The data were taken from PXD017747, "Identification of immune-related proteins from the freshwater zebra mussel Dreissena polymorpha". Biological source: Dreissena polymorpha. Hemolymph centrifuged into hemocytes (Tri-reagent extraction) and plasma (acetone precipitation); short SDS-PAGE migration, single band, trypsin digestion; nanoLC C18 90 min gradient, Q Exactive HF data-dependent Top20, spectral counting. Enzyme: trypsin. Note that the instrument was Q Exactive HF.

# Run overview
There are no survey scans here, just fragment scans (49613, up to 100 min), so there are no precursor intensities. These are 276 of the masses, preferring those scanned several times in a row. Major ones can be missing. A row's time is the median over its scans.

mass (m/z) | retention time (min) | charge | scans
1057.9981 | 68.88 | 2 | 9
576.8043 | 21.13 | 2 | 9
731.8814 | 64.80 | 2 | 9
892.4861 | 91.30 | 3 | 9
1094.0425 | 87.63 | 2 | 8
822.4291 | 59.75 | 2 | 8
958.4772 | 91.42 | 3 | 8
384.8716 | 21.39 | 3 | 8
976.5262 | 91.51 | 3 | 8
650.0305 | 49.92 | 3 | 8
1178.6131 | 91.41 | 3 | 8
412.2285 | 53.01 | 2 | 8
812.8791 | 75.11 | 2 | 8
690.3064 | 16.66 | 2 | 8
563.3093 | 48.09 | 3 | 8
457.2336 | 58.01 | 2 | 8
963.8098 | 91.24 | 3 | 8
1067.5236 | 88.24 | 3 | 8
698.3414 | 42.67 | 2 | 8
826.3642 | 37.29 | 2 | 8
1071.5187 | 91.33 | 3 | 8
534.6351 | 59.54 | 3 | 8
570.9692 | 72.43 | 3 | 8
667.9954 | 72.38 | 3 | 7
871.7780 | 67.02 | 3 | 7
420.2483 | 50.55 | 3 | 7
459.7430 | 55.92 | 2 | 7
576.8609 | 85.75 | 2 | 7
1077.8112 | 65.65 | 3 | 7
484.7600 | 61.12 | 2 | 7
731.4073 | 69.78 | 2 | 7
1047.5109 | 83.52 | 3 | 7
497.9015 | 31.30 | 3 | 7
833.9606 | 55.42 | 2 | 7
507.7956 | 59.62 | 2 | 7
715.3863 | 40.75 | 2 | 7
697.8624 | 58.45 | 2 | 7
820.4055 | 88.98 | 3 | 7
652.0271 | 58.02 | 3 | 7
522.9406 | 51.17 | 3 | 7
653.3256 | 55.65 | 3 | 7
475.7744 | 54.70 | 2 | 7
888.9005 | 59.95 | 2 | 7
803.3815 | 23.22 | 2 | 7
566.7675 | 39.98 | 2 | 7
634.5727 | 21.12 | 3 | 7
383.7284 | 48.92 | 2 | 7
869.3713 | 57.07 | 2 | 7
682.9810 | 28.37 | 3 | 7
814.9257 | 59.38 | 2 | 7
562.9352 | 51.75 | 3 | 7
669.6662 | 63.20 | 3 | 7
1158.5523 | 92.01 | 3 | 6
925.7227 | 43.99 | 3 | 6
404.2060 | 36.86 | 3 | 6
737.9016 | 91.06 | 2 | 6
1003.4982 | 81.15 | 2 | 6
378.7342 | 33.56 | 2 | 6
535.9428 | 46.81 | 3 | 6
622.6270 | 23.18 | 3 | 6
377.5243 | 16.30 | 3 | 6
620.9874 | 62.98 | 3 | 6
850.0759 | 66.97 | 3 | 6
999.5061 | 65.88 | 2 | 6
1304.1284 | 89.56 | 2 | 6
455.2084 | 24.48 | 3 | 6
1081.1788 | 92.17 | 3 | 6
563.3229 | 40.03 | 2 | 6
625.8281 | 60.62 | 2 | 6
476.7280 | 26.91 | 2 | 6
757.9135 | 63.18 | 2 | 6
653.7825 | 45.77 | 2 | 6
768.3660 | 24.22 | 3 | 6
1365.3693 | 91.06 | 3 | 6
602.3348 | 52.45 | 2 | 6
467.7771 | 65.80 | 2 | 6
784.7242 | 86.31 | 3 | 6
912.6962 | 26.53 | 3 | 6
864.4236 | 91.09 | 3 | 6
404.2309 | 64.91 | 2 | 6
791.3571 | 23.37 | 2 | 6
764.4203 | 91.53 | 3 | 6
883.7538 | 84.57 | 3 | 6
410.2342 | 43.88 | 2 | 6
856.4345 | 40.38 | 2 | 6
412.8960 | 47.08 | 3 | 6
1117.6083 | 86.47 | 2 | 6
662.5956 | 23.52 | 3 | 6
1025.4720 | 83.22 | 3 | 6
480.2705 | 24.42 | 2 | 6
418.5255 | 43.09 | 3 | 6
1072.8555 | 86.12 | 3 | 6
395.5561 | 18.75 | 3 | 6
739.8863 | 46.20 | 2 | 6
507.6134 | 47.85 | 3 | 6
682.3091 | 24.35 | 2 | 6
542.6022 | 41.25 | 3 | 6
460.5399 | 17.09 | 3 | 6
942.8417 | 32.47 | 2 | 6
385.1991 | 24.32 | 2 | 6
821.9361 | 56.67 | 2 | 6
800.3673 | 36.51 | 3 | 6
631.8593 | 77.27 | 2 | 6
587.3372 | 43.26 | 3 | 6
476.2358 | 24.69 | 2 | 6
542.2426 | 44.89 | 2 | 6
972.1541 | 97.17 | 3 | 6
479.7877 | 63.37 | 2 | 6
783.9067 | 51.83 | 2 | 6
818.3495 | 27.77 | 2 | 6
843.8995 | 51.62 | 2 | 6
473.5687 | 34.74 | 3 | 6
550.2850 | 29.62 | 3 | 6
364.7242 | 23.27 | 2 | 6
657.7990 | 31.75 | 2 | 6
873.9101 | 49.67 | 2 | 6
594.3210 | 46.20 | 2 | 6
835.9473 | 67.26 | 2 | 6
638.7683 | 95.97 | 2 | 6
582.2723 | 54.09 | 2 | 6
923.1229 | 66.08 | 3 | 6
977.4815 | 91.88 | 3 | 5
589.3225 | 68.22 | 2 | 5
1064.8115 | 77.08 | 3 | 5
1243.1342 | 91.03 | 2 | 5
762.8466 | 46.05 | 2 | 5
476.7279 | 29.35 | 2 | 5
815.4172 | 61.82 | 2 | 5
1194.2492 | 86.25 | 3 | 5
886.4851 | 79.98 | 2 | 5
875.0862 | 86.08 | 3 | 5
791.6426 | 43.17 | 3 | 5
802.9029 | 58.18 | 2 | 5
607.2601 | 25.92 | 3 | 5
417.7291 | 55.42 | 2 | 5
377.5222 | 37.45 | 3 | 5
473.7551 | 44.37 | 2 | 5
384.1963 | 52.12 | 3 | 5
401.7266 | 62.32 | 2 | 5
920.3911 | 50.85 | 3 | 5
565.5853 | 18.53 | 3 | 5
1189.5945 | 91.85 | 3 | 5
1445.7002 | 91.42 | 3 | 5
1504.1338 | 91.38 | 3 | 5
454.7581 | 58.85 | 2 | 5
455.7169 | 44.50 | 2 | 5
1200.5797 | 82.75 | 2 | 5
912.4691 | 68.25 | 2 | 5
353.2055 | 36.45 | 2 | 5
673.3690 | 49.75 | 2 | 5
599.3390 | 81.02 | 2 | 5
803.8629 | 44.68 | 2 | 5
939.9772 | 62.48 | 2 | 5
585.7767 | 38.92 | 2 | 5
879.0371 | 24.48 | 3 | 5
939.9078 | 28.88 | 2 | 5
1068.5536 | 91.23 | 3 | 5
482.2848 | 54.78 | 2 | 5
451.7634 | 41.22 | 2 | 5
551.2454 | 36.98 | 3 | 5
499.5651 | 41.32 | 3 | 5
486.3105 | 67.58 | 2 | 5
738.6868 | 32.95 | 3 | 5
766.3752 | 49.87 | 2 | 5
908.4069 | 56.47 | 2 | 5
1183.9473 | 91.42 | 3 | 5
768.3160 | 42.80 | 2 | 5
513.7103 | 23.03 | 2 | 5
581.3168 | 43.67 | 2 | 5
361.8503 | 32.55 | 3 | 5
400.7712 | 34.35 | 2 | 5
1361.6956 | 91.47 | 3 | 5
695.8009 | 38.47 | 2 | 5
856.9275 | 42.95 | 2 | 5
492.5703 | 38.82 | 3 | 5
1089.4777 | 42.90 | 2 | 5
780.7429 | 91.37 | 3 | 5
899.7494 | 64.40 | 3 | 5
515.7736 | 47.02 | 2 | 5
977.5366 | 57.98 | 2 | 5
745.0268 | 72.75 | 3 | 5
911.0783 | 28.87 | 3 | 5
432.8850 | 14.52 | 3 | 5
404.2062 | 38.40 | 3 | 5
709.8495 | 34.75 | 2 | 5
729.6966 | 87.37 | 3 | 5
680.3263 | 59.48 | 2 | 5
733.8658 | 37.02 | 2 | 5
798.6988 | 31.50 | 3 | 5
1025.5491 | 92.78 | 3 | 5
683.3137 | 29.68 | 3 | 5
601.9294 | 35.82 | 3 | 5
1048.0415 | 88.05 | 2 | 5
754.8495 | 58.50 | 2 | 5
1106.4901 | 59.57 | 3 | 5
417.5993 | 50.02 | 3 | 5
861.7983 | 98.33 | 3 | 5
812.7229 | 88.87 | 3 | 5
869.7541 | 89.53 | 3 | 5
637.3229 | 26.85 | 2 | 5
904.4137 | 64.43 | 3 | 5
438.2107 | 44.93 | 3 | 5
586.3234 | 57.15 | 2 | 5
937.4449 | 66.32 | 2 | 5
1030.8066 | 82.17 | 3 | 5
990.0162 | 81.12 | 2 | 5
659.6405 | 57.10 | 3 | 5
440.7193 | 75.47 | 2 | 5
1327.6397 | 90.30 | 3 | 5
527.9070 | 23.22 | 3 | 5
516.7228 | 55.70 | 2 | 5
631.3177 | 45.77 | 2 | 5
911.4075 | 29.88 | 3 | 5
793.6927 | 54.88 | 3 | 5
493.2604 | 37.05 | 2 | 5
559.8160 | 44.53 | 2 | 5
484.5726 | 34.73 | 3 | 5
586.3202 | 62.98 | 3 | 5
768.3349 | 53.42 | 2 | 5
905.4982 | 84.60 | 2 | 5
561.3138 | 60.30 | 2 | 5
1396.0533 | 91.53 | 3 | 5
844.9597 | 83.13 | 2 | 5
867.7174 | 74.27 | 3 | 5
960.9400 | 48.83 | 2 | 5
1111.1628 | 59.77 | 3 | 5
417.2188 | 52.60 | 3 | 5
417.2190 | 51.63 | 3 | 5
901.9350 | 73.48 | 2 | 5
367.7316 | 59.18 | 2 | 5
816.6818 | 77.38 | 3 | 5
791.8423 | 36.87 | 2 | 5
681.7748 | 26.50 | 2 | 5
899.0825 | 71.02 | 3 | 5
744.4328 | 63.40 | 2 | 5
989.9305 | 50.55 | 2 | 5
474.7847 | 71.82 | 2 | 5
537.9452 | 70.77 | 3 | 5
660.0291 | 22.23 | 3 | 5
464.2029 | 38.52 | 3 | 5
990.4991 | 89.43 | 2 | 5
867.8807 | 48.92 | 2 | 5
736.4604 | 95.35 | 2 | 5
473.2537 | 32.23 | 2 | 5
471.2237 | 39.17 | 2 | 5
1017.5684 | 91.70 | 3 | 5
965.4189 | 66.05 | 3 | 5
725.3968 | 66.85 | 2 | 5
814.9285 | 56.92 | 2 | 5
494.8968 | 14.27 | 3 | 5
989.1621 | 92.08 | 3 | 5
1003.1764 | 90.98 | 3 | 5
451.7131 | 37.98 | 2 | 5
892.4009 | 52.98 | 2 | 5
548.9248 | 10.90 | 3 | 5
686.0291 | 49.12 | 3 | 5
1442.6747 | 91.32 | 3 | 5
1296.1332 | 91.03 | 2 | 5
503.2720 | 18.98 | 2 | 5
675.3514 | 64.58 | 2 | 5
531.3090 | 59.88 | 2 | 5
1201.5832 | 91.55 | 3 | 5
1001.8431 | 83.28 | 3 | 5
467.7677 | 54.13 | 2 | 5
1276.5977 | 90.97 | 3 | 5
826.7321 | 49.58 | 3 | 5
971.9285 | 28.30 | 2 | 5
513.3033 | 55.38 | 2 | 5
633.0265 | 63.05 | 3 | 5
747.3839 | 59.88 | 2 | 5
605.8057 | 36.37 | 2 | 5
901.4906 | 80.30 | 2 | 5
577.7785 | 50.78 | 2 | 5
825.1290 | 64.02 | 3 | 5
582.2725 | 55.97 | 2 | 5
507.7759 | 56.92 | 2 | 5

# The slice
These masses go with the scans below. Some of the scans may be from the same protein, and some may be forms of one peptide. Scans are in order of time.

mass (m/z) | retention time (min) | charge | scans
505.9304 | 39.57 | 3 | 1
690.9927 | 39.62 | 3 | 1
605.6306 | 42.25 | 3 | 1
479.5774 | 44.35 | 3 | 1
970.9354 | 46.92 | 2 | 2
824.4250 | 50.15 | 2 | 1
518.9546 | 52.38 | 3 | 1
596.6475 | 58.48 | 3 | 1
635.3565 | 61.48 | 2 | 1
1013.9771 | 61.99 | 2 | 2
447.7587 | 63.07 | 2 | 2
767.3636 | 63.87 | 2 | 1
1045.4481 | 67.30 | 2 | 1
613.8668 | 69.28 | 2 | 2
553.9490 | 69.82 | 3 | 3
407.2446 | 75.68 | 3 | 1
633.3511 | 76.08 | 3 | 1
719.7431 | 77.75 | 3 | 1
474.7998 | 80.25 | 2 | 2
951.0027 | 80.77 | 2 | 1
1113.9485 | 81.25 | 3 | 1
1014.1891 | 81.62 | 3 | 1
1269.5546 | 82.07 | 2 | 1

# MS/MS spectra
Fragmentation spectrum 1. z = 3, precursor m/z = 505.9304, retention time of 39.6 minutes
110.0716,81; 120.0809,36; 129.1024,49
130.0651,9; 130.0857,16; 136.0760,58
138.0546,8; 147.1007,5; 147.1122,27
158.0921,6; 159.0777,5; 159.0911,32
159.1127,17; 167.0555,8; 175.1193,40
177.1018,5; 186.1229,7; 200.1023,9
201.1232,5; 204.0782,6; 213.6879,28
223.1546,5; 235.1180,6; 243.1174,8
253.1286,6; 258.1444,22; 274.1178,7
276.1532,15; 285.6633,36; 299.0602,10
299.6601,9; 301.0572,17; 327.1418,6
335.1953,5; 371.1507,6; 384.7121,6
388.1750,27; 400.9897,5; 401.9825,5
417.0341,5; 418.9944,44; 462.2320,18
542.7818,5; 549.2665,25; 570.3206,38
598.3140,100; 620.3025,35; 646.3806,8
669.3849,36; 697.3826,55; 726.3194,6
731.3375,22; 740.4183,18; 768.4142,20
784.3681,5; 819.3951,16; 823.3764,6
First choice: C[Carbamidomethyl]ARPLVAQASWEK
Probability: 0.99
Protein: Uncharacterized protein (DPMN_163188, A0A9D4IU72)
Interpreted peaks: y1-H2O = 129.1024, y1-NH3 = 130.0857, y1 = 147.1122, AS internal = 159.0777, imm(W) = 159.0911, AQ internal = 200.1023, a2 = 204.0782, b4(2+) = 243.1174, y2-H2O = 258.1444, SW internal = 274.1178, y2 = 276.1532, b5(2+) = 299.6601, b3-NH3 = 371.1507, b7(2+) = 384.7121, b3 = 388.1750, y3 = 462.2320, y4 = 549.2665, a5 = 570.3206, b5 = 598.3140, y5 = 620.3025, a6 = 669.3849, b6 = 697.3826, y6-NH3 = 731.3375, a7 = 740.4183, b7 = 768.4142, y7 = 819.3951

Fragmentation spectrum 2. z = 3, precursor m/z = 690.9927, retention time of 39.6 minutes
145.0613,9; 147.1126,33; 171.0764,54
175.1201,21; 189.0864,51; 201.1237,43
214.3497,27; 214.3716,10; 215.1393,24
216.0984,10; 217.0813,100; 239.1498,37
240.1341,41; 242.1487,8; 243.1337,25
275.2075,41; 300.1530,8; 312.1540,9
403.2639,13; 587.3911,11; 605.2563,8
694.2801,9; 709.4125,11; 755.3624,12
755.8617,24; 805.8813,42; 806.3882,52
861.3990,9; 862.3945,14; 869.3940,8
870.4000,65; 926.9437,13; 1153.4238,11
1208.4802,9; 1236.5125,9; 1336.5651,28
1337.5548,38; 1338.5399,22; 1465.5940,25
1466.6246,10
First choice: TDIETNC[Carbamidomethyl]DDRFDALQKK with an M+2 precursor
Probability: 0.99
Protein: Uncharacterized protein (DPMN_061560, A0A9D4C832)
Interpreted peaks: y1 = 147.1126, a2 = 189.0864, IE-CO internal = 215.1393, TN internal = 216.0984, b2 = 217.0813, LQ internal = 242.1487, IE internal = 243.1337, y2 = 275.2075, DAL internal = 300.1530, b3-H2O = 312.1540, y3 = 403.2639, y5 = 587.3911, y12(2+) = 755.3624, y12(2+)+i = 755.8617, y13(2+) = 805.8813, y13(2+)+i = 806.3882, y14-H2O(2+) = 861.3990, y14(2+) = 870.4000, y15(2+) = 926.9437

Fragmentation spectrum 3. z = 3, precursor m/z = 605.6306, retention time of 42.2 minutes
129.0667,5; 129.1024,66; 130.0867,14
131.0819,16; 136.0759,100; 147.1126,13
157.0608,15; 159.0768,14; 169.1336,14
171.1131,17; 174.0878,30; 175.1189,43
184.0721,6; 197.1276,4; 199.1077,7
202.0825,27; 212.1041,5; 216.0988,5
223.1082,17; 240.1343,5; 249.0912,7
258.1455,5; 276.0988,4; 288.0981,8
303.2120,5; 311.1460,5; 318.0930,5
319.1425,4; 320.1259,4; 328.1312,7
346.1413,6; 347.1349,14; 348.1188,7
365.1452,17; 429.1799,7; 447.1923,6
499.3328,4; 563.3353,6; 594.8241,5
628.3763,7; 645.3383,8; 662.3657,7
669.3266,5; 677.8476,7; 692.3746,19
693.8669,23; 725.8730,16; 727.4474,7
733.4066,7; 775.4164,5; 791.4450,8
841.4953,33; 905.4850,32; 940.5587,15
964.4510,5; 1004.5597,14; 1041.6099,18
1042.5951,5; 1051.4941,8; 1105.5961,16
First choice: NSYPTM[Oxidation]TVNVELM[Oxidation]KR
Probability: 0.99
Protein: Glucosylceramidase (DPMN_085471, A0A9D4BLY6)
Interpreted peaks: imm(Y) = 136.0759, PT-CO internal = 171.1131, a2 = 174.0878, y1 = 175.1189, b2-H2O = 184.0721, PT internal = 199.1077, b2 = 202.0825, TM[Oxidation] internal = 249.0912, y2 = 303.2120, PTM[Oxidation]-H2O internal = 328.1312, PTM[Oxidation] internal = 346.1413, b3-H2O = 347.1349, b3-NH3 = 348.1188, b3 = 365.1452, PTM[Oxidation]T internal = 447.1923, y4-CH4SO = 499.3328, y4 = 563.3353, y5-CH4SO = 628.3763, y5 = 692.3746, y12(2+) = 725.8730, y6-CH4SO = 727.4474, y6 = 791.4450, y7 = 905.4850, y8-CH4SO = 940.5587, y8 = 1004.5597, y9-CH4SO = 1041.6099, y9 = 1105.5961

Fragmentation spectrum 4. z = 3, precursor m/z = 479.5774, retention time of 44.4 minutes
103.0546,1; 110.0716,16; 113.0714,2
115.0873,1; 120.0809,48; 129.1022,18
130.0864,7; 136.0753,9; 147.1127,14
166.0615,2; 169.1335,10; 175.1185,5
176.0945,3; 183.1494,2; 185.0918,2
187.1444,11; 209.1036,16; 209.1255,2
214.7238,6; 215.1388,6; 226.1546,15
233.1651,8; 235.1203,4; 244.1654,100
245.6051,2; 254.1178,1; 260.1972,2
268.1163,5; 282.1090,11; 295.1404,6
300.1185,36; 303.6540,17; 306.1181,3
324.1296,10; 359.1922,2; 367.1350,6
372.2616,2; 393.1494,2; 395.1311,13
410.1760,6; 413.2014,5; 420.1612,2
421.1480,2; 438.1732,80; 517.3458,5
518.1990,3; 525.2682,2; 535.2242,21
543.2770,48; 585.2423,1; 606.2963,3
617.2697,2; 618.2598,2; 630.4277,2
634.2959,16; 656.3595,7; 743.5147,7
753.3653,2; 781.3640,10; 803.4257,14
First choice: AHDNPVFLPSDPK
Probability: 0.99
Protein: Lipoxygenase domain-containing protein (DPMN_013206, A0A9D4S276)
Interpreted peaks: imm(H) = 110.0716, imm(F) = 120.0809, y1-H2O = 129.1022, y1-NH3 = 130.0864, y1 = 147.1127, PS internal = 185.0918, b2 = 209.1036, y2-H2O = 226.1546, y2 = 244.1654, b5(2+) = 268.1163, PSD-H2O internal = 282.1090, PSD internal = 300.1185, b3-H2O = 306.1181, b3 = 324.1296, y3 = 359.1922, HDN internal = 367.1350, a4 = 410.1760, LPSD internal = 413.2014, b4-H2O = 420.1612, b4-NH3 = 421.1480, b4 = 438.1732, b5-NH3 = 518.1990, y5-H2O = 525.2682, b5 = 535.2242, y5 = 543.2770, y11-NH3(2+) = 606.2963, b6-NH3 = 617.2697, b6 = 634.2959, y6 = 656.3595, a7 = 753.3653, b7 = 781.3640, y7 = 803.4257

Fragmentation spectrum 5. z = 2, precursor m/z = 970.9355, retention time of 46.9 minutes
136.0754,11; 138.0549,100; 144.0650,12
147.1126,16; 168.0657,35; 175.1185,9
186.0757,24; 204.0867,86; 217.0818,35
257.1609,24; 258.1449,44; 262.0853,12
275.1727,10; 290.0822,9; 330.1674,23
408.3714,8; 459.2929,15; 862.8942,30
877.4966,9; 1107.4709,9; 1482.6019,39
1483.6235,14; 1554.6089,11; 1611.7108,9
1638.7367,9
First choice: TDIETNC[Carbamidomethyl]DDRFDALQK
Probability: 0.90
Protein: Uncharacterized protein (DPMN_061560, A0A9D4C832)
Interpreted peaks: y1 = 147.1126, b2 = 217.0818, y2-H2O = 257.1609, y2-NH3 = 258.1449, y2 = 275.1727, b3 = 330.1674, y4 = 459.2929, y14(2+) = 862.8942, y7 = 877.4966, b12 = 1482.6019, y13 = 1611.7108

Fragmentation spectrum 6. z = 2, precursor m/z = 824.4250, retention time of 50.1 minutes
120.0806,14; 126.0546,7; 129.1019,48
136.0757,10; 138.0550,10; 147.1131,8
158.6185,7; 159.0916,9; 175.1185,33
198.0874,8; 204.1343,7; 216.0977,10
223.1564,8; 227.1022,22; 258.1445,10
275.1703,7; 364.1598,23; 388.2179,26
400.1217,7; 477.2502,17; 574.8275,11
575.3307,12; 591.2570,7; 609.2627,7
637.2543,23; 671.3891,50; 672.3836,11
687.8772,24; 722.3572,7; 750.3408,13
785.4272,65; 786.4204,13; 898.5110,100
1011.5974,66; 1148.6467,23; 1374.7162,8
First choice: DGTPEHIINPIQSAR
Probability: 0.99
Protein: Uncharacterized protein (DPMN_006628, A0A9D4MVT4)
Interpreted peaks: y1 = 175.1185, QS-H2O internal = 198.0874, QS internal = 216.0977, PE internal = 227.1022, PEH internal = 364.1598, y10(2+) = 574.8275, y10(2+)+i = 575.3307, a6 = 609.2627, b6 = 637.2543, y6 = 671.3891, y12(2+) = 687.8772, b7 = 750.3408, y7 = 785.4272, y8 = 898.5110, y9 = 1011.5974, y10 = 1148.6467

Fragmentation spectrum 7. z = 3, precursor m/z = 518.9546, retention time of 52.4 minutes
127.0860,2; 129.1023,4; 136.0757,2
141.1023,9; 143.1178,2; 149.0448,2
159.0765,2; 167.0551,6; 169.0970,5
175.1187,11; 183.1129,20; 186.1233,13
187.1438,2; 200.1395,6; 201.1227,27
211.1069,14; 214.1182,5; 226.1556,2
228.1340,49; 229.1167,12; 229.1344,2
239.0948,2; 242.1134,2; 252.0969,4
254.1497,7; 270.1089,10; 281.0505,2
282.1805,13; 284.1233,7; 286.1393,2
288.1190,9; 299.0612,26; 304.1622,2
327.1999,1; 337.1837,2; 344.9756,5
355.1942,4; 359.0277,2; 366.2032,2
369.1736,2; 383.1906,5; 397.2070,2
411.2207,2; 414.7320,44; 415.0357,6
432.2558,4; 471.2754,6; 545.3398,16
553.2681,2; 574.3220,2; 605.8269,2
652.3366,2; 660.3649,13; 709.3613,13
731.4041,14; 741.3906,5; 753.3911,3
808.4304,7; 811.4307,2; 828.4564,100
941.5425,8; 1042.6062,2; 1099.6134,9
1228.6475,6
First choice: LNVEGTLPADLKER
Probability: 0.99
Protein: Lipoxygenase domain-containing protein (DPMN_013206, A0A9D4S276)
Interpreted peaks: PA-CO internal = 141.1023, GT internal = 159.0765, PA internal = 169.0970, y1 = 175.1187, NV-CO internal = 186.1233, a2 = 200.1395, VE-CO internal = 201.1227, b2-NH3 = 211.1069, NV internal = 214.1182, b2 = 228.1340, VE internal = 229.1167, EGT-H2O internal = 270.1089, LPA internal = 282.1805, PAD internal = 284.1233, VEG internal = 286.1393, EGT internal = 288.1190, y2 = 304.1622, b3 = 327.1999, y6(2+) = 366.2032, LPAD internal = 397.2070, y7(2+) = 414.7320, y3 = 432.2558, y8(2+) = 471.2754, y4 = 545.3398, y11-H2O(2+) = 605.8269, y5 = 660.3649, y6 = 731.4041, y7-NH3 = 811.4307, y7 = 828.4564, y8 = 941.5425, y10 = 1099.6134, y11 = 1228.6475

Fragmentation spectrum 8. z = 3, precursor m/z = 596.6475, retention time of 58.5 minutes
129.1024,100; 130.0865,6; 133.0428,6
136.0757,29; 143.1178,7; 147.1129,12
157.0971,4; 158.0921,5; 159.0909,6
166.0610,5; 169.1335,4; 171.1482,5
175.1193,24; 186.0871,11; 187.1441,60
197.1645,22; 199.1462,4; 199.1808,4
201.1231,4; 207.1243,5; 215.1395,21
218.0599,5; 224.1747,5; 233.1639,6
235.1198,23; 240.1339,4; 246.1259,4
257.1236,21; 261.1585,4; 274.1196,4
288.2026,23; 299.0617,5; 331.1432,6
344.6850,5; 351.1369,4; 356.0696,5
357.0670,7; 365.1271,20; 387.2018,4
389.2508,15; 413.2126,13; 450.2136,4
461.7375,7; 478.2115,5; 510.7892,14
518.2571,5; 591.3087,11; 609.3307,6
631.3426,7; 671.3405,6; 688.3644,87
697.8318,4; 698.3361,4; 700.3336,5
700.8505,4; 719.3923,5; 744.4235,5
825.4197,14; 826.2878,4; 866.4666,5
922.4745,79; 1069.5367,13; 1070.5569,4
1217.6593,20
First choice: KIFGC[Carbamidomethyl]LFPHPSDITR
Probability: 0.99
Protein: Lipoxygenase domain-containing protein (DPMN_013206, A0A9D4S276)
Interpreted peaks: imm(C(cam)) = 133.0428, y1-NH3 = 158.0921, y1 = 175.1193, b2-H2O = 224.1747, GC[Carbamidomethyl]L internal = 331.1432, y6(2+) = 344.6850, FGC[Carbamidomethyl] internal = 365.1271, b3 = 389.2508, y7(2+) = 413.2126, y8(2+) = 461.7375, IFGC[Carbamidomethyl] internal = 478.2115, y5 = 591.3087, y6-NH3 = 671.3405, y6 = 688.3644, b12(2+) = 700.3336, b6 = 719.3923, y7 = 825.4197, b7 = 866.4666, y8 = 922.4745, y9 = 1069.5367

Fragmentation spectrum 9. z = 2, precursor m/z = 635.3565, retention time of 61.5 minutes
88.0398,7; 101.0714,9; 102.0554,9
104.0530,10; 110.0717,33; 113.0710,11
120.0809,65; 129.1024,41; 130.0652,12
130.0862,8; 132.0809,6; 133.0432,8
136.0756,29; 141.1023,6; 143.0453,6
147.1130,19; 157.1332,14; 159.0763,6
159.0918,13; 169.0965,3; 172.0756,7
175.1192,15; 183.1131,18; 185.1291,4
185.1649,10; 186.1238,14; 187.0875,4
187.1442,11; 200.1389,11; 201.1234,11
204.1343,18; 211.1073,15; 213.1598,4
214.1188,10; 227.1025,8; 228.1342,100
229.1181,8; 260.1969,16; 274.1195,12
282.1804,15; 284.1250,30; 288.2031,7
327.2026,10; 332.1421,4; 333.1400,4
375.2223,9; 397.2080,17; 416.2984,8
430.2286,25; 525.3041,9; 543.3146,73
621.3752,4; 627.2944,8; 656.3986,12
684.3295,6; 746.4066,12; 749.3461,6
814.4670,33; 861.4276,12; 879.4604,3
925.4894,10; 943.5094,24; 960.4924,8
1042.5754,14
Against scan 7, the neutral mass is about 285.14 Da lighter. The peaks in common include scan 7's b2 and b3. Moved by the same mass: that scan's y3 to 147.1130 (y1 here), y4 to 260.1969 (y2 here), y5 to 375.2223 (y3 here), y7 to 543.3146 (y5 here), y8 to 656.3986 (y6 here).
First choice: LNVEGTLPADLK
Probability: 0.99
Protein: Lipoxygenase domain-containing protein (DPMN_013206, A0A9D4S276)
Interpreted peaks: imm(D) = 88.0398, imm(E) = 102.0554, y1-H2O = 129.1024, y1-NH3 = 130.0862, y1 = 147.1130, a2 = 200.1389, b2-NH3 = 211.1073, b2 = 228.1342, y2 = 260.1969, LPA internal = 282.1804, PAD internal = 284.1250, b3 = 327.2026, y3 = 375.2223, LPAD internal = 397.2080, y5-H2O = 525.3041, y5 = 543.3146, y6 = 656.3986, y8 = 814.4670, y9 = 943.5094, y10 = 1042.5754

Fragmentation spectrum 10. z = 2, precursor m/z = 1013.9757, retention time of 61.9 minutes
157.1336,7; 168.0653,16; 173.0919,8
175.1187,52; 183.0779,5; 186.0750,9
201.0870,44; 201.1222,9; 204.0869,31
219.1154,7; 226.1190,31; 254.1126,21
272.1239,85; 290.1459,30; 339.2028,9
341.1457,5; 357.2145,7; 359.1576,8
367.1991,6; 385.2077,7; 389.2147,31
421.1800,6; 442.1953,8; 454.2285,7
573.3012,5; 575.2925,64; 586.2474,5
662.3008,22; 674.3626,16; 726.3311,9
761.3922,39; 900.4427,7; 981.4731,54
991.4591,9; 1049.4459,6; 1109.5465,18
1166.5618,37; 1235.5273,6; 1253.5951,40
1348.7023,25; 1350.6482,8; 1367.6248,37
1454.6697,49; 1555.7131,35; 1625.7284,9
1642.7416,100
First choice: EAAISTSNSGQGYSVWVDR
Probability: 0.99
Protein: Glucosylceramidase (DPMN_085471, A0A9D4BLY6)
Interpreted peaks: a2 = 173.0919, y1 = 175.1187, b2-H2O = 183.0779, b2 = 201.0870, IS internal = 201.1222, b3-H2O = 254.1126, b3 = 272.1239, y2 = 290.1459, a4 = 357.2145, b4-H2O = 367.1991, b4 = 385.2077, y3 = 389.2147, b5-H2O = 454.2285, y4 = 575.2925, y5 = 674.3626, y6 = 761.3922, y8 = 981.4731, y9 = 1109.5465, y10 = 1166.5618, y11 = 1253.5951, y12 = 1367.6248, y13 = 1454.6697, y14 = 1555.7131, y15-NH3 = 1625.7284, y15 = 1642.7416

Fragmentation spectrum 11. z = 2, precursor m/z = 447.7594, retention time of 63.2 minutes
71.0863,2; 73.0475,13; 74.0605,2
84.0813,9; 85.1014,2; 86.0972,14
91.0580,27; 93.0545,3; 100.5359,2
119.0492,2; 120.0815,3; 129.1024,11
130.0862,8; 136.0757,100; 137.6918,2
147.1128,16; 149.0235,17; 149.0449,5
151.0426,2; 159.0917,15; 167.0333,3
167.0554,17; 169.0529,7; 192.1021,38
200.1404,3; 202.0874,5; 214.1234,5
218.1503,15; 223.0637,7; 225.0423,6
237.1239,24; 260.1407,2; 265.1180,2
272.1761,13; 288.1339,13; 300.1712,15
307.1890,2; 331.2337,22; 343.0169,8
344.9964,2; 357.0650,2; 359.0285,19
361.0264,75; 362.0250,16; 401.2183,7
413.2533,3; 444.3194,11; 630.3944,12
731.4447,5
First choice: YTWILAK
Probability: 0.95
Protein: Lipoxygenase domain-containing protein (DPMN_013206, A0A9D4S276)
Interpreted peaks: imm(T) = 74.0605, imm(K-NH3) = 84.0813, imm(L/I) = 86.0972, y1-H2O = 129.1024, y1-NH3 = 130.0862, imm(Y) = 136.0757, y1 = 147.1128, imm(W) = 159.0917, y2-H2O = 200.1404, y2 = 218.1503, a2 = 237.1239, TW-CO internal = 260.1407, b2 = 265.1180, WI-CO internal = 272.1761, TW internal = 288.1339, WI internal = 300.1712, y5-NH3(2+) = 307.1890, y3 = 331.2337, TWI internal = 401.2183, WIL internal = 413.2533, y4 = 444.3194, y5 = 630.3944, y6 = 731.4447

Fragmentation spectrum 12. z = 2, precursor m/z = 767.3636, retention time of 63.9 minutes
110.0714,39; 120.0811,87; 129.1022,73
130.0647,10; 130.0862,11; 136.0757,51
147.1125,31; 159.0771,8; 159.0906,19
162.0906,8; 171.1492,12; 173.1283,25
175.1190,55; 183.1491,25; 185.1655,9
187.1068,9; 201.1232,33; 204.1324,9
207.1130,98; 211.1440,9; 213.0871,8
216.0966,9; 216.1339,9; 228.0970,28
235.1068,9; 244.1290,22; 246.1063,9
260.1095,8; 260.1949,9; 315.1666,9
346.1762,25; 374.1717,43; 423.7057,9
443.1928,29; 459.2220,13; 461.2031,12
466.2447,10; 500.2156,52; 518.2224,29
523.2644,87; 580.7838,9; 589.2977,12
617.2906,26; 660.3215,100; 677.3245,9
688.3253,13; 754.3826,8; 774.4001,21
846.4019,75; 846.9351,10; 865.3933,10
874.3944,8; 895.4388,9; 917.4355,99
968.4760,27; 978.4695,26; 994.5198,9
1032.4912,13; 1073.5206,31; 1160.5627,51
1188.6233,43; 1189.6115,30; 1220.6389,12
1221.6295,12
First choice: [Gln->pyro-Glu]-QYVSGVAWHGYAGR
Probability: 0.99
Protein: Glucosylceramidase (DPMN_085471, A0A9D4BLY6)
Interpreted peaks: imm(H) = 110.0714, imm(Y) = 136.0757, imm(W) = 159.0906, y1 = 175.1190, VS internal = 187.1068, YA-CO internal = 207.1130, YA internal = 235.1068, VSG internal = 244.1290, SGVA internal = 315.1666, a3 = 346.1762, b3 = 374.1717, y7(2+) = 423.7057, b4-H2O = 443.1928, y8(2+) = 459.2220, b4 = 461.2031, y4 = 466.2447, b5-H2O = 500.2156, b5 = 518.2224, y5 = 523.2644, y11(2+) = 580.7838, a6 = 589.2977, b6 = 617.2906, y6 = 660.3215, b7 = 688.3253, y7 = 846.4019, b8 = 874.3944, y8 = 917.4355, y10 = 1073.5206, y11 = 1160.5627

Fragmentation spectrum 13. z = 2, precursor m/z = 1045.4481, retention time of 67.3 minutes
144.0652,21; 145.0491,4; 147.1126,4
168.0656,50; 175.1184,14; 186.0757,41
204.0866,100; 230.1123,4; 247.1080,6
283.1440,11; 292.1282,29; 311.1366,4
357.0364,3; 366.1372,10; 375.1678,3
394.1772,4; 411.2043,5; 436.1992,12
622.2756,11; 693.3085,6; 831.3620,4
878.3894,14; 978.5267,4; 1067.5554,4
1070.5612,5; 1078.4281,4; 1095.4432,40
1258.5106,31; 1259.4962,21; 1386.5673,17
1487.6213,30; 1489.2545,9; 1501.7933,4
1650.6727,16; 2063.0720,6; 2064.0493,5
First choice: GAYFYTQYGC[Carbamidomethyl]GQAWC[Carbamidomethyl]TR with an M+1 precursor
Probability: 0.90
Protein: Uncharacterized protein (DPMN_163188, A0A9D4IU72)
Interpreted peaks: y1 = 175.1184, TQ internal = 230.1123, YF-CO internal = 283.1440, b3 = 292.1282, YF internal = 311.1366, y3 = 436.1992, y4 = 622.2756, y5 = 693.3085, b7 = 831.3620, y7 = 878.3894, y9-NH3 = 1078.4281, y9 = 1095.4432, y10 = 1258.5106, y11 = 1386.5673, y12 = 1487.6213, y13 = 1650.6727

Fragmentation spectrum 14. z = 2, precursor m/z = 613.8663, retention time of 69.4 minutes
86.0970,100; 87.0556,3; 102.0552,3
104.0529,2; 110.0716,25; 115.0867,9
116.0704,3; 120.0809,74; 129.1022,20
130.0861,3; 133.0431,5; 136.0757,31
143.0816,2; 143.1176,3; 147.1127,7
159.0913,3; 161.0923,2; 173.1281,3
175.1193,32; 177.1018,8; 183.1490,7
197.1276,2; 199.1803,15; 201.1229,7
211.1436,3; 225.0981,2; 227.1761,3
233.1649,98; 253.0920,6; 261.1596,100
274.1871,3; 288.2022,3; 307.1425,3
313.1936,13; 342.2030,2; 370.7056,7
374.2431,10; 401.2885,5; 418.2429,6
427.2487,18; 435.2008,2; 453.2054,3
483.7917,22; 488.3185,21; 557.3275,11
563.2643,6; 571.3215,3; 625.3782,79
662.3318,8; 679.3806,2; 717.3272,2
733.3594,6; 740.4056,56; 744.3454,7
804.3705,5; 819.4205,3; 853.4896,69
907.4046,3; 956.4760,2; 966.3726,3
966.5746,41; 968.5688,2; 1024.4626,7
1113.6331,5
First choice: LFIIDHSILR
Probability: 0.99
Protein: Lipoxygenase domain-containing protein (DPMN_013206, A0A9D4S276)
Interpreted peaks: imm(L/I) = 86.0970, imm(H) = 110.0716, imm(F) = 120.0809, SI-CO internal = 173.1281, y1 = 175.1193, II-CO internal = 199.1803, SI internal = 201.1229, HS internal = 225.0981, II internal = 227.1761, a2 = 233.1649, DH internal = 253.0920, b2 = 261.1596, y2 = 288.2022, y5(2+) = 313.1936, IID internal = 342.2030, y6(2+) = 370.7056, b3 = 374.2431, y3 = 401.2885, y7-H2O(2+) = 418.2429, y7(2+) = 427.2487, y8(2+) = 483.7917, y4 = 488.3185, y9(2+) = 557.3275, y5 = 625.3782, y6 = 740.4056, y7 = 853.4896, y8 = 966.5746, y9 = 1113.6331

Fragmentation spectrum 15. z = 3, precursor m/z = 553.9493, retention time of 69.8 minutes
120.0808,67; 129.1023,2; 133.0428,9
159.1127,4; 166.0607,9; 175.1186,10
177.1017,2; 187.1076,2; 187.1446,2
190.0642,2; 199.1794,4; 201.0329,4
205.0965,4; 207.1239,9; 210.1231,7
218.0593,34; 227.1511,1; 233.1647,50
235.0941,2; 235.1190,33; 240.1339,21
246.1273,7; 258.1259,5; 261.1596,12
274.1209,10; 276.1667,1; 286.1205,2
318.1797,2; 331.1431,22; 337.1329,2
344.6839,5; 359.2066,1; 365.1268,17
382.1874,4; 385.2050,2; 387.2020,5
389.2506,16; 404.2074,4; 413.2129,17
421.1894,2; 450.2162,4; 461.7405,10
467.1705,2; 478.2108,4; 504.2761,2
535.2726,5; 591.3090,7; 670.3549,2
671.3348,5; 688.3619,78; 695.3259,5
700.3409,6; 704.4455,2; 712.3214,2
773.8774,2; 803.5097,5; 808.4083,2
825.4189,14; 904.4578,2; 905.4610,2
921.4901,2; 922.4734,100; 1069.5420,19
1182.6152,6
Relative to scan 8, the neutral mass is about 128.09 Da lighter. Shared peaks include scan 8's y1, y5, y6, y6(2+), y7, y7(2+), y8 and y8(2+). Shifted by that mass: that scan's b3 to 261.1596 (b2 here).
First choice: IFGC[Carbamidomethyl]LFPHPSDITR
Probability: 0.99
Protein: Lipoxygenase domain-containing protein (DPMN_013206, A0A9D4S276)
Interpreted peaks: imm(F) = 120.0808, imm(C(cam)) = 133.0428, y1 = 175.1186, FG-CO internal = 177.1017, GC[Carbamidomethyl]-CO internal = 190.0642, FG internal = 205.0965, PH-CO internal = 207.1239, GC[Carbamidomethyl] internal = 218.0593, a2 = 233.1647, PH internal = 235.1190, C[Carbamidomethyl]L-CO internal = 246.1273, b2 = 261.1596, C[Carbamidomethyl]L internal = 274.1209, y2 = 276.1667, b3 = 318.1797, GC[Carbamidomethyl]L internal = 331.1431, y6(2+) = 344.6839, FGC[Carbamidomethyl] internal = 365.1268, FPH internal = 382.1874, y3 = 389.2506, y7-H2O(2+) = 404.2074, y7(2+) = 413.2129, C[Carbamidomethyl]LF internal = 421.1894, a4 = 450.2162, y8(2+) = 461.7405, b4 = 478.2108, y4 = 504.2761, b9(2+) = 535.2726, y5 = 591.3090, y6-H2O = 670.3549, y6-NH3 = 671.3348, y6 = 688.3619, y12(2+) = 700.3409, y13(2+) = 773.8774, y7 = 825.4189, y8-H2O = 904.4578, y8 = 922.4734, y10 = 1182.6152

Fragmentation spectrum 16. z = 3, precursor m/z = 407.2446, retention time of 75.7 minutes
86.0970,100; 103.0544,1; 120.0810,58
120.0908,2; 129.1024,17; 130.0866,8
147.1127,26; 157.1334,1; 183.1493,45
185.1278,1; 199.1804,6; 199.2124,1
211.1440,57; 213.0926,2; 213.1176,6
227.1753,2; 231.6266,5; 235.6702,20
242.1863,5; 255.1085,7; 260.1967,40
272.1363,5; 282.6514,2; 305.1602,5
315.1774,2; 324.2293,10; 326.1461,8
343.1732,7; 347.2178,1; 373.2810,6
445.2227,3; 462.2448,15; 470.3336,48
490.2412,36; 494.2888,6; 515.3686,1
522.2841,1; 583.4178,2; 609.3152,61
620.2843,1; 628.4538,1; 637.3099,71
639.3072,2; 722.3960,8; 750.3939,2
First choice: DRAFFIPIIK
Probability: 0.99
Protein: Glucosylceramidase (DPMN_085471, A0A9D4BLY6)
Interpreted peaks: imm(L/I) = 86.0970, imm(F) = 120.0810, y1-H2O = 129.1024, y1-NH3 = 130.0866, y1 = 147.1127, IP-CO internal = 183.1493, II-CO internal = 199.1804, IP internal = 211.1440, II internal = 227.1753, y4(2+) = 235.6702, y2-H2O = 242.1863, b2-NH3 = 255.1085, y2 = 260.1967, b2 = 272.1363, a3 = 315.1774, IPI internal = 324.2293, b3-NH3 = 326.1461, b3 = 343.1732, y3 = 373.2810, a4 = 462.2448, y4 = 470.3336, b4 = 490.2412, RAFF internal = 522.2841, y5 = 583.4178, a5 = 609.3152, b5-NH3 = 620.2843, b5 = 637.3099, a6 = 722.3960, b6 = 750.3939

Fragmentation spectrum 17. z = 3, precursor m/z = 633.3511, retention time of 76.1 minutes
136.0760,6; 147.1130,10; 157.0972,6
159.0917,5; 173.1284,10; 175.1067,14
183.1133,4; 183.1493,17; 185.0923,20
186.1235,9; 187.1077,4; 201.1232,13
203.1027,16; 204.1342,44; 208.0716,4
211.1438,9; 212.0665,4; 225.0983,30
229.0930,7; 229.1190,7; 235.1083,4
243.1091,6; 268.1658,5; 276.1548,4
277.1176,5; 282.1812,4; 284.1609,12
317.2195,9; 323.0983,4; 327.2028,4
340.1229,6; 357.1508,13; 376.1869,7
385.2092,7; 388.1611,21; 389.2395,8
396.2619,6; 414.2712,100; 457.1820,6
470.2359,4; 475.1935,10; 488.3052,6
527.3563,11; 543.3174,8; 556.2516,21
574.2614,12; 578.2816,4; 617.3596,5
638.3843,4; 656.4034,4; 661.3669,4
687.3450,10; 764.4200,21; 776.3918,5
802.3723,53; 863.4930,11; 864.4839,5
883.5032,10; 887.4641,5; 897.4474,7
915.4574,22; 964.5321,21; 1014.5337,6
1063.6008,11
First choice: unidentified
A peptide near this m/z would explain some peaks: SHYSVLDLVNNQIPIGK, charge 3, m/z 633.01; its peaks: y1 = 147.1130, y2 = 204.1342, b2 = 225.0983, y3 = 317.2195, b3 = 388.1611, y4 = 414.2712, b4 = 475.1935, y5 = 527.3563, b5 = 574.2614, b6 = 687.3450, b7 = 802.3723, y8 = 883.5032, b8 = 915.4574

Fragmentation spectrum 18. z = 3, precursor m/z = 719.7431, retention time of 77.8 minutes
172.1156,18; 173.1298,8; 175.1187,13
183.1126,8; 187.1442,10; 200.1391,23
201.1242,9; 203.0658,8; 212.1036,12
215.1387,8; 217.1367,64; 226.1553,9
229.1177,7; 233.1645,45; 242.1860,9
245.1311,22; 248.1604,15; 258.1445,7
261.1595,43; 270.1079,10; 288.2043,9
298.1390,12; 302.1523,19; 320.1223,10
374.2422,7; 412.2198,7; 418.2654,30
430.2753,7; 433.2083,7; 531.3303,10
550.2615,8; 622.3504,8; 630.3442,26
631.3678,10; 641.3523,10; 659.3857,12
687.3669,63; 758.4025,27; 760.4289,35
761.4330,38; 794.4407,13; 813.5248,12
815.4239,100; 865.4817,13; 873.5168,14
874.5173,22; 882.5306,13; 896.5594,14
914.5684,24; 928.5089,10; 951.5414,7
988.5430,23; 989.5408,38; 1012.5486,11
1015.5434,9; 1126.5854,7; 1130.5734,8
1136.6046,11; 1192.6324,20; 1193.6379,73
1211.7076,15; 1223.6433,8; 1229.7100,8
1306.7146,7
First choice: LFIKPTLTLDSLGAGPDGLTK
Probability: 0.99
Protein: Uncharacterized protein (DPMN_006628, A0A9D4MVT4)
Interpreted peaks: y4-NH3(2+) = 201.1242, a2 = 233.1645, y2 = 248.1604, y5-H2O(2+) = 258.1445, b2 = 261.1595, GPD internal = 270.1079, b3 = 374.2422, y4 = 418.2654, y6 = 630.3442, PTLTLD internal = 641.3523, y7 = 687.3669, y8 = 758.4025, b7 = 813.5248, y9 = 815.4239, b8-H2O = 896.5594, b8 = 914.5684, y10 = 928.5089, y11 = 1015.5434, y12 = 1130.5734, b11-H2O = 1211.7076, b11 = 1229.7100

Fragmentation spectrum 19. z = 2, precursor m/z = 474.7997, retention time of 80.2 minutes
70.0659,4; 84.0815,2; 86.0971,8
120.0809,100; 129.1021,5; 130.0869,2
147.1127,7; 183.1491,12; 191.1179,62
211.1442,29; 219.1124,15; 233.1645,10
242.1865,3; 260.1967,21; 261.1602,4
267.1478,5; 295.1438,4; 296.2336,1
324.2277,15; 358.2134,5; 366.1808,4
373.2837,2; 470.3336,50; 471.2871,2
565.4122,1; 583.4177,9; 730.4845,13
Compared with scan 16, this peptide measures about 271.13 Da lighter. The peaks in common include scan 16's y1, y2, y3, y4 and y5. Moved by the same mass: scan 16's b4 to 219.1124 (b2 here), b5 to 366.1808 (b3 here).
First choice: AFFIPIIK
Probability: 0.99
Protein: Glucosylceramidase (DPMN_085471, A0A9D4BLY6)
Interpreted peaks: imm(P) = 70.0659, imm(K-NH3) = 84.0815, imm(L/I) = 86.0971, imm(F) = 120.0809, y1-H2O = 129.1021, y1-NH3 = 130.0869, y1 = 147.1127, IP-CO internal = 183.1491, a2 = 191.1179, IP internal = 211.1442, b2 = 219.1124, FI-CO internal = 233.1645, y2-H2O = 242.1865, y2 = 260.1967, FI internal = 261.1602, FF-CO internal = 267.1478, FF internal = 295.1438, IPI internal = 324.2277, FIP internal = 358.2134, b3 = 366.1808, y3 = 373.2837, y4 = 470.3336, y5 = 583.4177, y6 = 730.4845

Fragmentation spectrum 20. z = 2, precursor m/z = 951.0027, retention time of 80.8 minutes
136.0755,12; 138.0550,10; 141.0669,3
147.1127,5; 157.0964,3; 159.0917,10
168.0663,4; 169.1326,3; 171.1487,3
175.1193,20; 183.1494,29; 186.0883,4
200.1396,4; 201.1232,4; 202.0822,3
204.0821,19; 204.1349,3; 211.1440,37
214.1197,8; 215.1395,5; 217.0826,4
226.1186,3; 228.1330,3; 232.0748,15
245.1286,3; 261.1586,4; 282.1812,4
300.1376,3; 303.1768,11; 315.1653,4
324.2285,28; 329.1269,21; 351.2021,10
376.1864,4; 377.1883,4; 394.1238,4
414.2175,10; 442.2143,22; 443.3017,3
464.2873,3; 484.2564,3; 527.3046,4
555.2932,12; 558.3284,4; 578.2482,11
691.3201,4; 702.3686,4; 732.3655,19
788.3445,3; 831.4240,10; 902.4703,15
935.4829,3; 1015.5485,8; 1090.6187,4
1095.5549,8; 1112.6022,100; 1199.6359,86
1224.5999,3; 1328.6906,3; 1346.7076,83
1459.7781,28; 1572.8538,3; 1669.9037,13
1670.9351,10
First choice: C[Carbamidomethyl]APLLFSPIAVSVNEQR
Probability: 0.99
Protein: Lipoxygenase domain-containing protein (DPMN_013206, A0A9D4S276)
Interpreted peaks: y1 = 175.1193, PL-CO internal = 183.1494, a2 = 204.0821, PL internal = 211.1440, VN internal = 214.1197, b2 = 232.0748, LF internal = 261.1586, APL internal = 282.1812, y2 = 303.1768, PLL internal = 324.2285, b3 = 329.1269, y3-H2O = 414.2175, b4 = 442.2143, b5 = 555.2932, PLLFS internal = 558.3284, b6 = 702.3686, y6 = 732.3655, y7 = 831.4240, y8 = 902.4703, y9 = 1015.5485, y10 = 1112.6022, y11 = 1199.6359, y12-H2O = 1328.6906, y12 = 1346.7076, y13 = 1459.7781, y14 = 1572.8538, y15 = 1669.9037

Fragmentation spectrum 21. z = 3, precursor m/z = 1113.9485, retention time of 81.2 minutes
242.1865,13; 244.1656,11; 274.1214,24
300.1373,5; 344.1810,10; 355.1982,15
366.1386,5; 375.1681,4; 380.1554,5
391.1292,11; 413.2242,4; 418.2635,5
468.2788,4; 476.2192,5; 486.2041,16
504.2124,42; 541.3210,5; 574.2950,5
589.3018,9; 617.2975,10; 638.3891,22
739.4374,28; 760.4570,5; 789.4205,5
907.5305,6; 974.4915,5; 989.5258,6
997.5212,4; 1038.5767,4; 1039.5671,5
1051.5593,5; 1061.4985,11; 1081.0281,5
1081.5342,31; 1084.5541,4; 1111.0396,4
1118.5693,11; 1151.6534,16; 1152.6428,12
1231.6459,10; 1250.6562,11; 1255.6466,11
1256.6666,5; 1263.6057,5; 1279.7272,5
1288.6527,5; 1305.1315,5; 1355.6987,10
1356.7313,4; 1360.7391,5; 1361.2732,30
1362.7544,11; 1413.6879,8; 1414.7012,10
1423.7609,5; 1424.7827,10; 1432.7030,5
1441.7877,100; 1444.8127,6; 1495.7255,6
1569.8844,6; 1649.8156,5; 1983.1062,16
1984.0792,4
First choice: LC[Carbamidomethyl]TEIPEKLGLTPAMLKPLIENDTLESAIK with an M+2 precursor
Probability: 0.60
Protein: a variant or close relative of Lipoxygenase domain-containing protein (DPMN_013206, A0A9D4S276), if the peptide is right
Interpreted peaks: y2-H2O = 242.1865, b2 = 274.1214, PAM internal = 300.1373, TEI internal = 344.1810, PEK internal = 355.1982, b3 = 375.1681, C[Carbamidomethyl]TE internal = 391.1292, PAML internal = 413.2242, y4 = 418.2635, IPEK internal = 468.2788, a4 = 476.2192, b4-H2O = 486.2041, b4 = 504.2124, a5 = 589.3018, b5 = 617.2975, PEKLGL internal = 638.3891, b9 = 1084.5541, b12 = 1355.6987, y25(2+) = 1361.2732, y13-H2O = 1424.7827, y18 = 1983.1062

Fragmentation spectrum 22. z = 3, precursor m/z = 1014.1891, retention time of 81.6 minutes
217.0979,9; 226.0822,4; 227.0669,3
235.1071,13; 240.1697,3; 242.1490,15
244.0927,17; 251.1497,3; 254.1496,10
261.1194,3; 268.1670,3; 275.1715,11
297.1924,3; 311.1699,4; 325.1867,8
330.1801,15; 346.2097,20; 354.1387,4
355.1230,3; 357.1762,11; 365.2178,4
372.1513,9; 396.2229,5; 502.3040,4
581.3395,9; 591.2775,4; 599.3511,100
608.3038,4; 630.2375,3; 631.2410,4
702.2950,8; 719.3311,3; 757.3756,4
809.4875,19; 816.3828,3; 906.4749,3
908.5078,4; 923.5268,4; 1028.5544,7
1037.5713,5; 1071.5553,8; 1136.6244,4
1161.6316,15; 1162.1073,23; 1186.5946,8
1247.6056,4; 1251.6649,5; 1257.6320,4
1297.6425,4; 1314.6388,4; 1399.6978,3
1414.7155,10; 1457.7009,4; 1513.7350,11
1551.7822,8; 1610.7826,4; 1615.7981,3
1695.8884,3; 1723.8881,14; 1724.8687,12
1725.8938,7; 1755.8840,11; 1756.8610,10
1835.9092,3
First choice: FSLQDQPGISLVGFHYDVNNPLPGVAAGK
Probability: 0.99
Protein: Uncharacterized protein (DPMN_006628, A0A9D4MVT4)
Interpreted peaks: b2-H2O = 217.0979, b2 = 235.1071, LQ internal = 242.1490, QD internal = 244.0927, PGV internal = 254.1496, PGI internal = 268.1670, y3 = 275.1715, NPL internal = 325.1867, b3-H2O = 330.1801, y4 = 346.2097, LQD internal = 357.1762, PLPG internal = 365.2178, QDQ internal = 372.1513, QPGI internal = 396.2229, y6 = 502.3040, b5 = 591.2775, y7 = 599.3511, b6 = 719.3311, y9 = 809.4875, b7 = 816.3828, y10 = 923.5268, y11 = 1037.5713, y12 = 1136.6244, y23(2+) = 1161.6316, b11 = 1186.5946, y13 = 1251.6649, y14 = 1414.7155, y15 = 1551.7822, y17 = 1755.8840

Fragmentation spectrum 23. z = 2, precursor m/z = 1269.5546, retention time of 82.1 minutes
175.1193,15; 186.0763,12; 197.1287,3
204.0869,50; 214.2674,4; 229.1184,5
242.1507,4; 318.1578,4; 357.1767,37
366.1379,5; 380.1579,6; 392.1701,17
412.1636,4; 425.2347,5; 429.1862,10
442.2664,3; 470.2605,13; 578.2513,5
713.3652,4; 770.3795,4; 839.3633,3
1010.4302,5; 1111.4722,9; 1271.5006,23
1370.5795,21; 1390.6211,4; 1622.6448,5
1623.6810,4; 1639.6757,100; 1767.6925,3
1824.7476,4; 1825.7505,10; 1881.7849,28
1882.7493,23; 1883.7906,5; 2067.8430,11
First choice: GALDIWGGQPGDVC[Carbamidomethyl]TGNNFWGC[Carbamidomethyl]R with an M+1 precursor
Probability: 0.98
Protein: Uncharacterized protein (DPMN_006628, A0A9D4MVT4)
Interpreted peaks: y1 = 175.1193, LD internal = 229.1184, b3 = 242.1507, b4 = 357.1767, y3 = 392.1701, WGGQ internal = 429.1862, a5 = 442.2664, b5 = 470.2605, y4 = 578.2513, b7 = 713.3652, b8 = 770.3795, y6 = 839.3633, y8 = 1010.4302, y9 = 1111.4722, y10 = 1271.5006, y11 = 1370.5795, y14-NH3 = 1622.6448, y14 = 1639.6757, y16 = 1824.7476, y16+i = 1825.7505, y17 = 1881.7849, y18 = 2067.8430

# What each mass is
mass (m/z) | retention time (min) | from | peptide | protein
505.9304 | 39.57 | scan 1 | C[Carbamidomethyl]ARPLVAQASWEK | Uncharacterized protein (A0A9D4IU72)
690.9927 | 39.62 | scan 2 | TDIETNC[Carbamidomethyl]DDRFDALQKK with an M+2 precursor | Uncharacterized protein (A0A9D4C832)
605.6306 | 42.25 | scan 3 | NSYPTM[Oxidation]TVNVELM[Oxidation]KR | Glucosylceramidase (A0A9D4BLY6)
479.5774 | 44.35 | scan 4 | AHDNPVFLPSDPK | Lipoxygenase domain-containing protein (A0A9D4S276)
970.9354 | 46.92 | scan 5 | TDIETNC[Carbamidomethyl]DDRFDALQK | Uncharacterized protein (A0A9D4C832)
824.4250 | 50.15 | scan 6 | DGTPEHIINPIQSAR | Uncharacterized protein (A0A9D4MVT4)
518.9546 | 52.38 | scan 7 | LNVEGTLPADLKER | Lipoxygenase domain-containing protein (A0A9D4S276)
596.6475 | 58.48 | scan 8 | KIFGC[Carbamidomethyl]LFPHPSDITR | Lipoxygenase domain-containing protein (A0A9D4S276)
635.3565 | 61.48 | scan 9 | LNVEGTLPADLK | Lipoxygenase domain-containing protein (A0A9D4S276)
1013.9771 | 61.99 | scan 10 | EAAISTSNSGQGYSVWVDR | Glucosylceramidase (A0A9D4BLY6)
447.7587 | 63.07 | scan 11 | YTWILAK | Lipoxygenase domain-containing protein (A0A9D4S276)
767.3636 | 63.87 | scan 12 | [Gln->pyro-Glu]-QYVSGVAWHGYAGR | Glucosylceramidase (A0A9D4BLY6)
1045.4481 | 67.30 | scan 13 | GAYFYTQYGC[Carbamidomethyl]GQAWC[Carbamidomethyl]TR with an M+1 precursor | Uncharacterized protein (A0A9D4IU72)
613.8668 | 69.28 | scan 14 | LFIIDHSILR | Lipoxygenase domain-containing protein (A0A9D4S276)
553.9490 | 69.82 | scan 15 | IFGC[Carbamidomethyl]LFPHPSDITR | Lipoxygenase domain-containing protein (A0A9D4S276)
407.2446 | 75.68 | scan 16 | DRAFFIPIIK | Glucosylceramidase (A0A9D4BLY6)
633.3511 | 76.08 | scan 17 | unknown | -
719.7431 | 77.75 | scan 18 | LFIKPTLTLDSLGAGPDGLTK | Uncharacterized protein (A0A9D4MVT4)
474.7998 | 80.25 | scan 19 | AFFIPIIK | Glucosylceramidase (A0A9D4BLY6)
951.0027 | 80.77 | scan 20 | C[Carbamidomethyl]APLLFSPIAVSVNEQR | Lipoxygenase domain-containing protein (A0A9D4S276)
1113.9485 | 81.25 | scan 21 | LC[Carbamidomethyl]TEIPEKLGLTPAMLKPLIENDTLESAIK with an M+2 precursor (uncertain) | a variant or close relative of Lipoxygenase domain-containing protein (A0A9D4S276), if the peptide is right
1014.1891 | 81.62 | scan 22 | FSLQDQPGISLVGFHYDVNNPLPGVAAGK | Uncharacterized protein (A0A9D4MVT4)
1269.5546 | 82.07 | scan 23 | GALDIWGGQPGDVC[Carbamidomethyl]TGNNFWGC[Carbamidomethyl]R with an M+1 precursor | Uncharacterized protein (A0A9D4MVT4)

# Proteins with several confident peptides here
- Scans 1 and 13: 2 peptides of Uncharacterized protein (DPMN_163188, A0A9D4IU72). These scans cover residues 149-178 of its 243 residues.
- Scans 2 and 5: 2 peptides of Uncharacterized protein (DPMN_061560, A0A9D4C832). These scans cover residues 132-148 of its 334 residues.
- Scans 3, 10, 12, 16 and 19: 5 peptides of Glucosylceramidase (DPMN_085471, A0A9D4BLY6). These scans cover residues 46-64, 150-159, 234-248 and 291-304 of its 430 residues.
- Scans 4, 7, 8, 9, 11, 14, 15 and 20: 8 peptides of Lipoxygenase domain-containing protein (DPMN_013206, A0A9D4S276). These scans cover residues 53-69, 147-161, 216-225, 262-281 and 375-388 of its 607 residues. Scan 21 may belong here too.
- Scans 6, 18, 22 and 23: 4 peptides of Uncharacterized protein (DPMN_006628, A0A9D4MVT4). These scans cover residues 33-61, 265-308 and 310-324 of its 559 residues.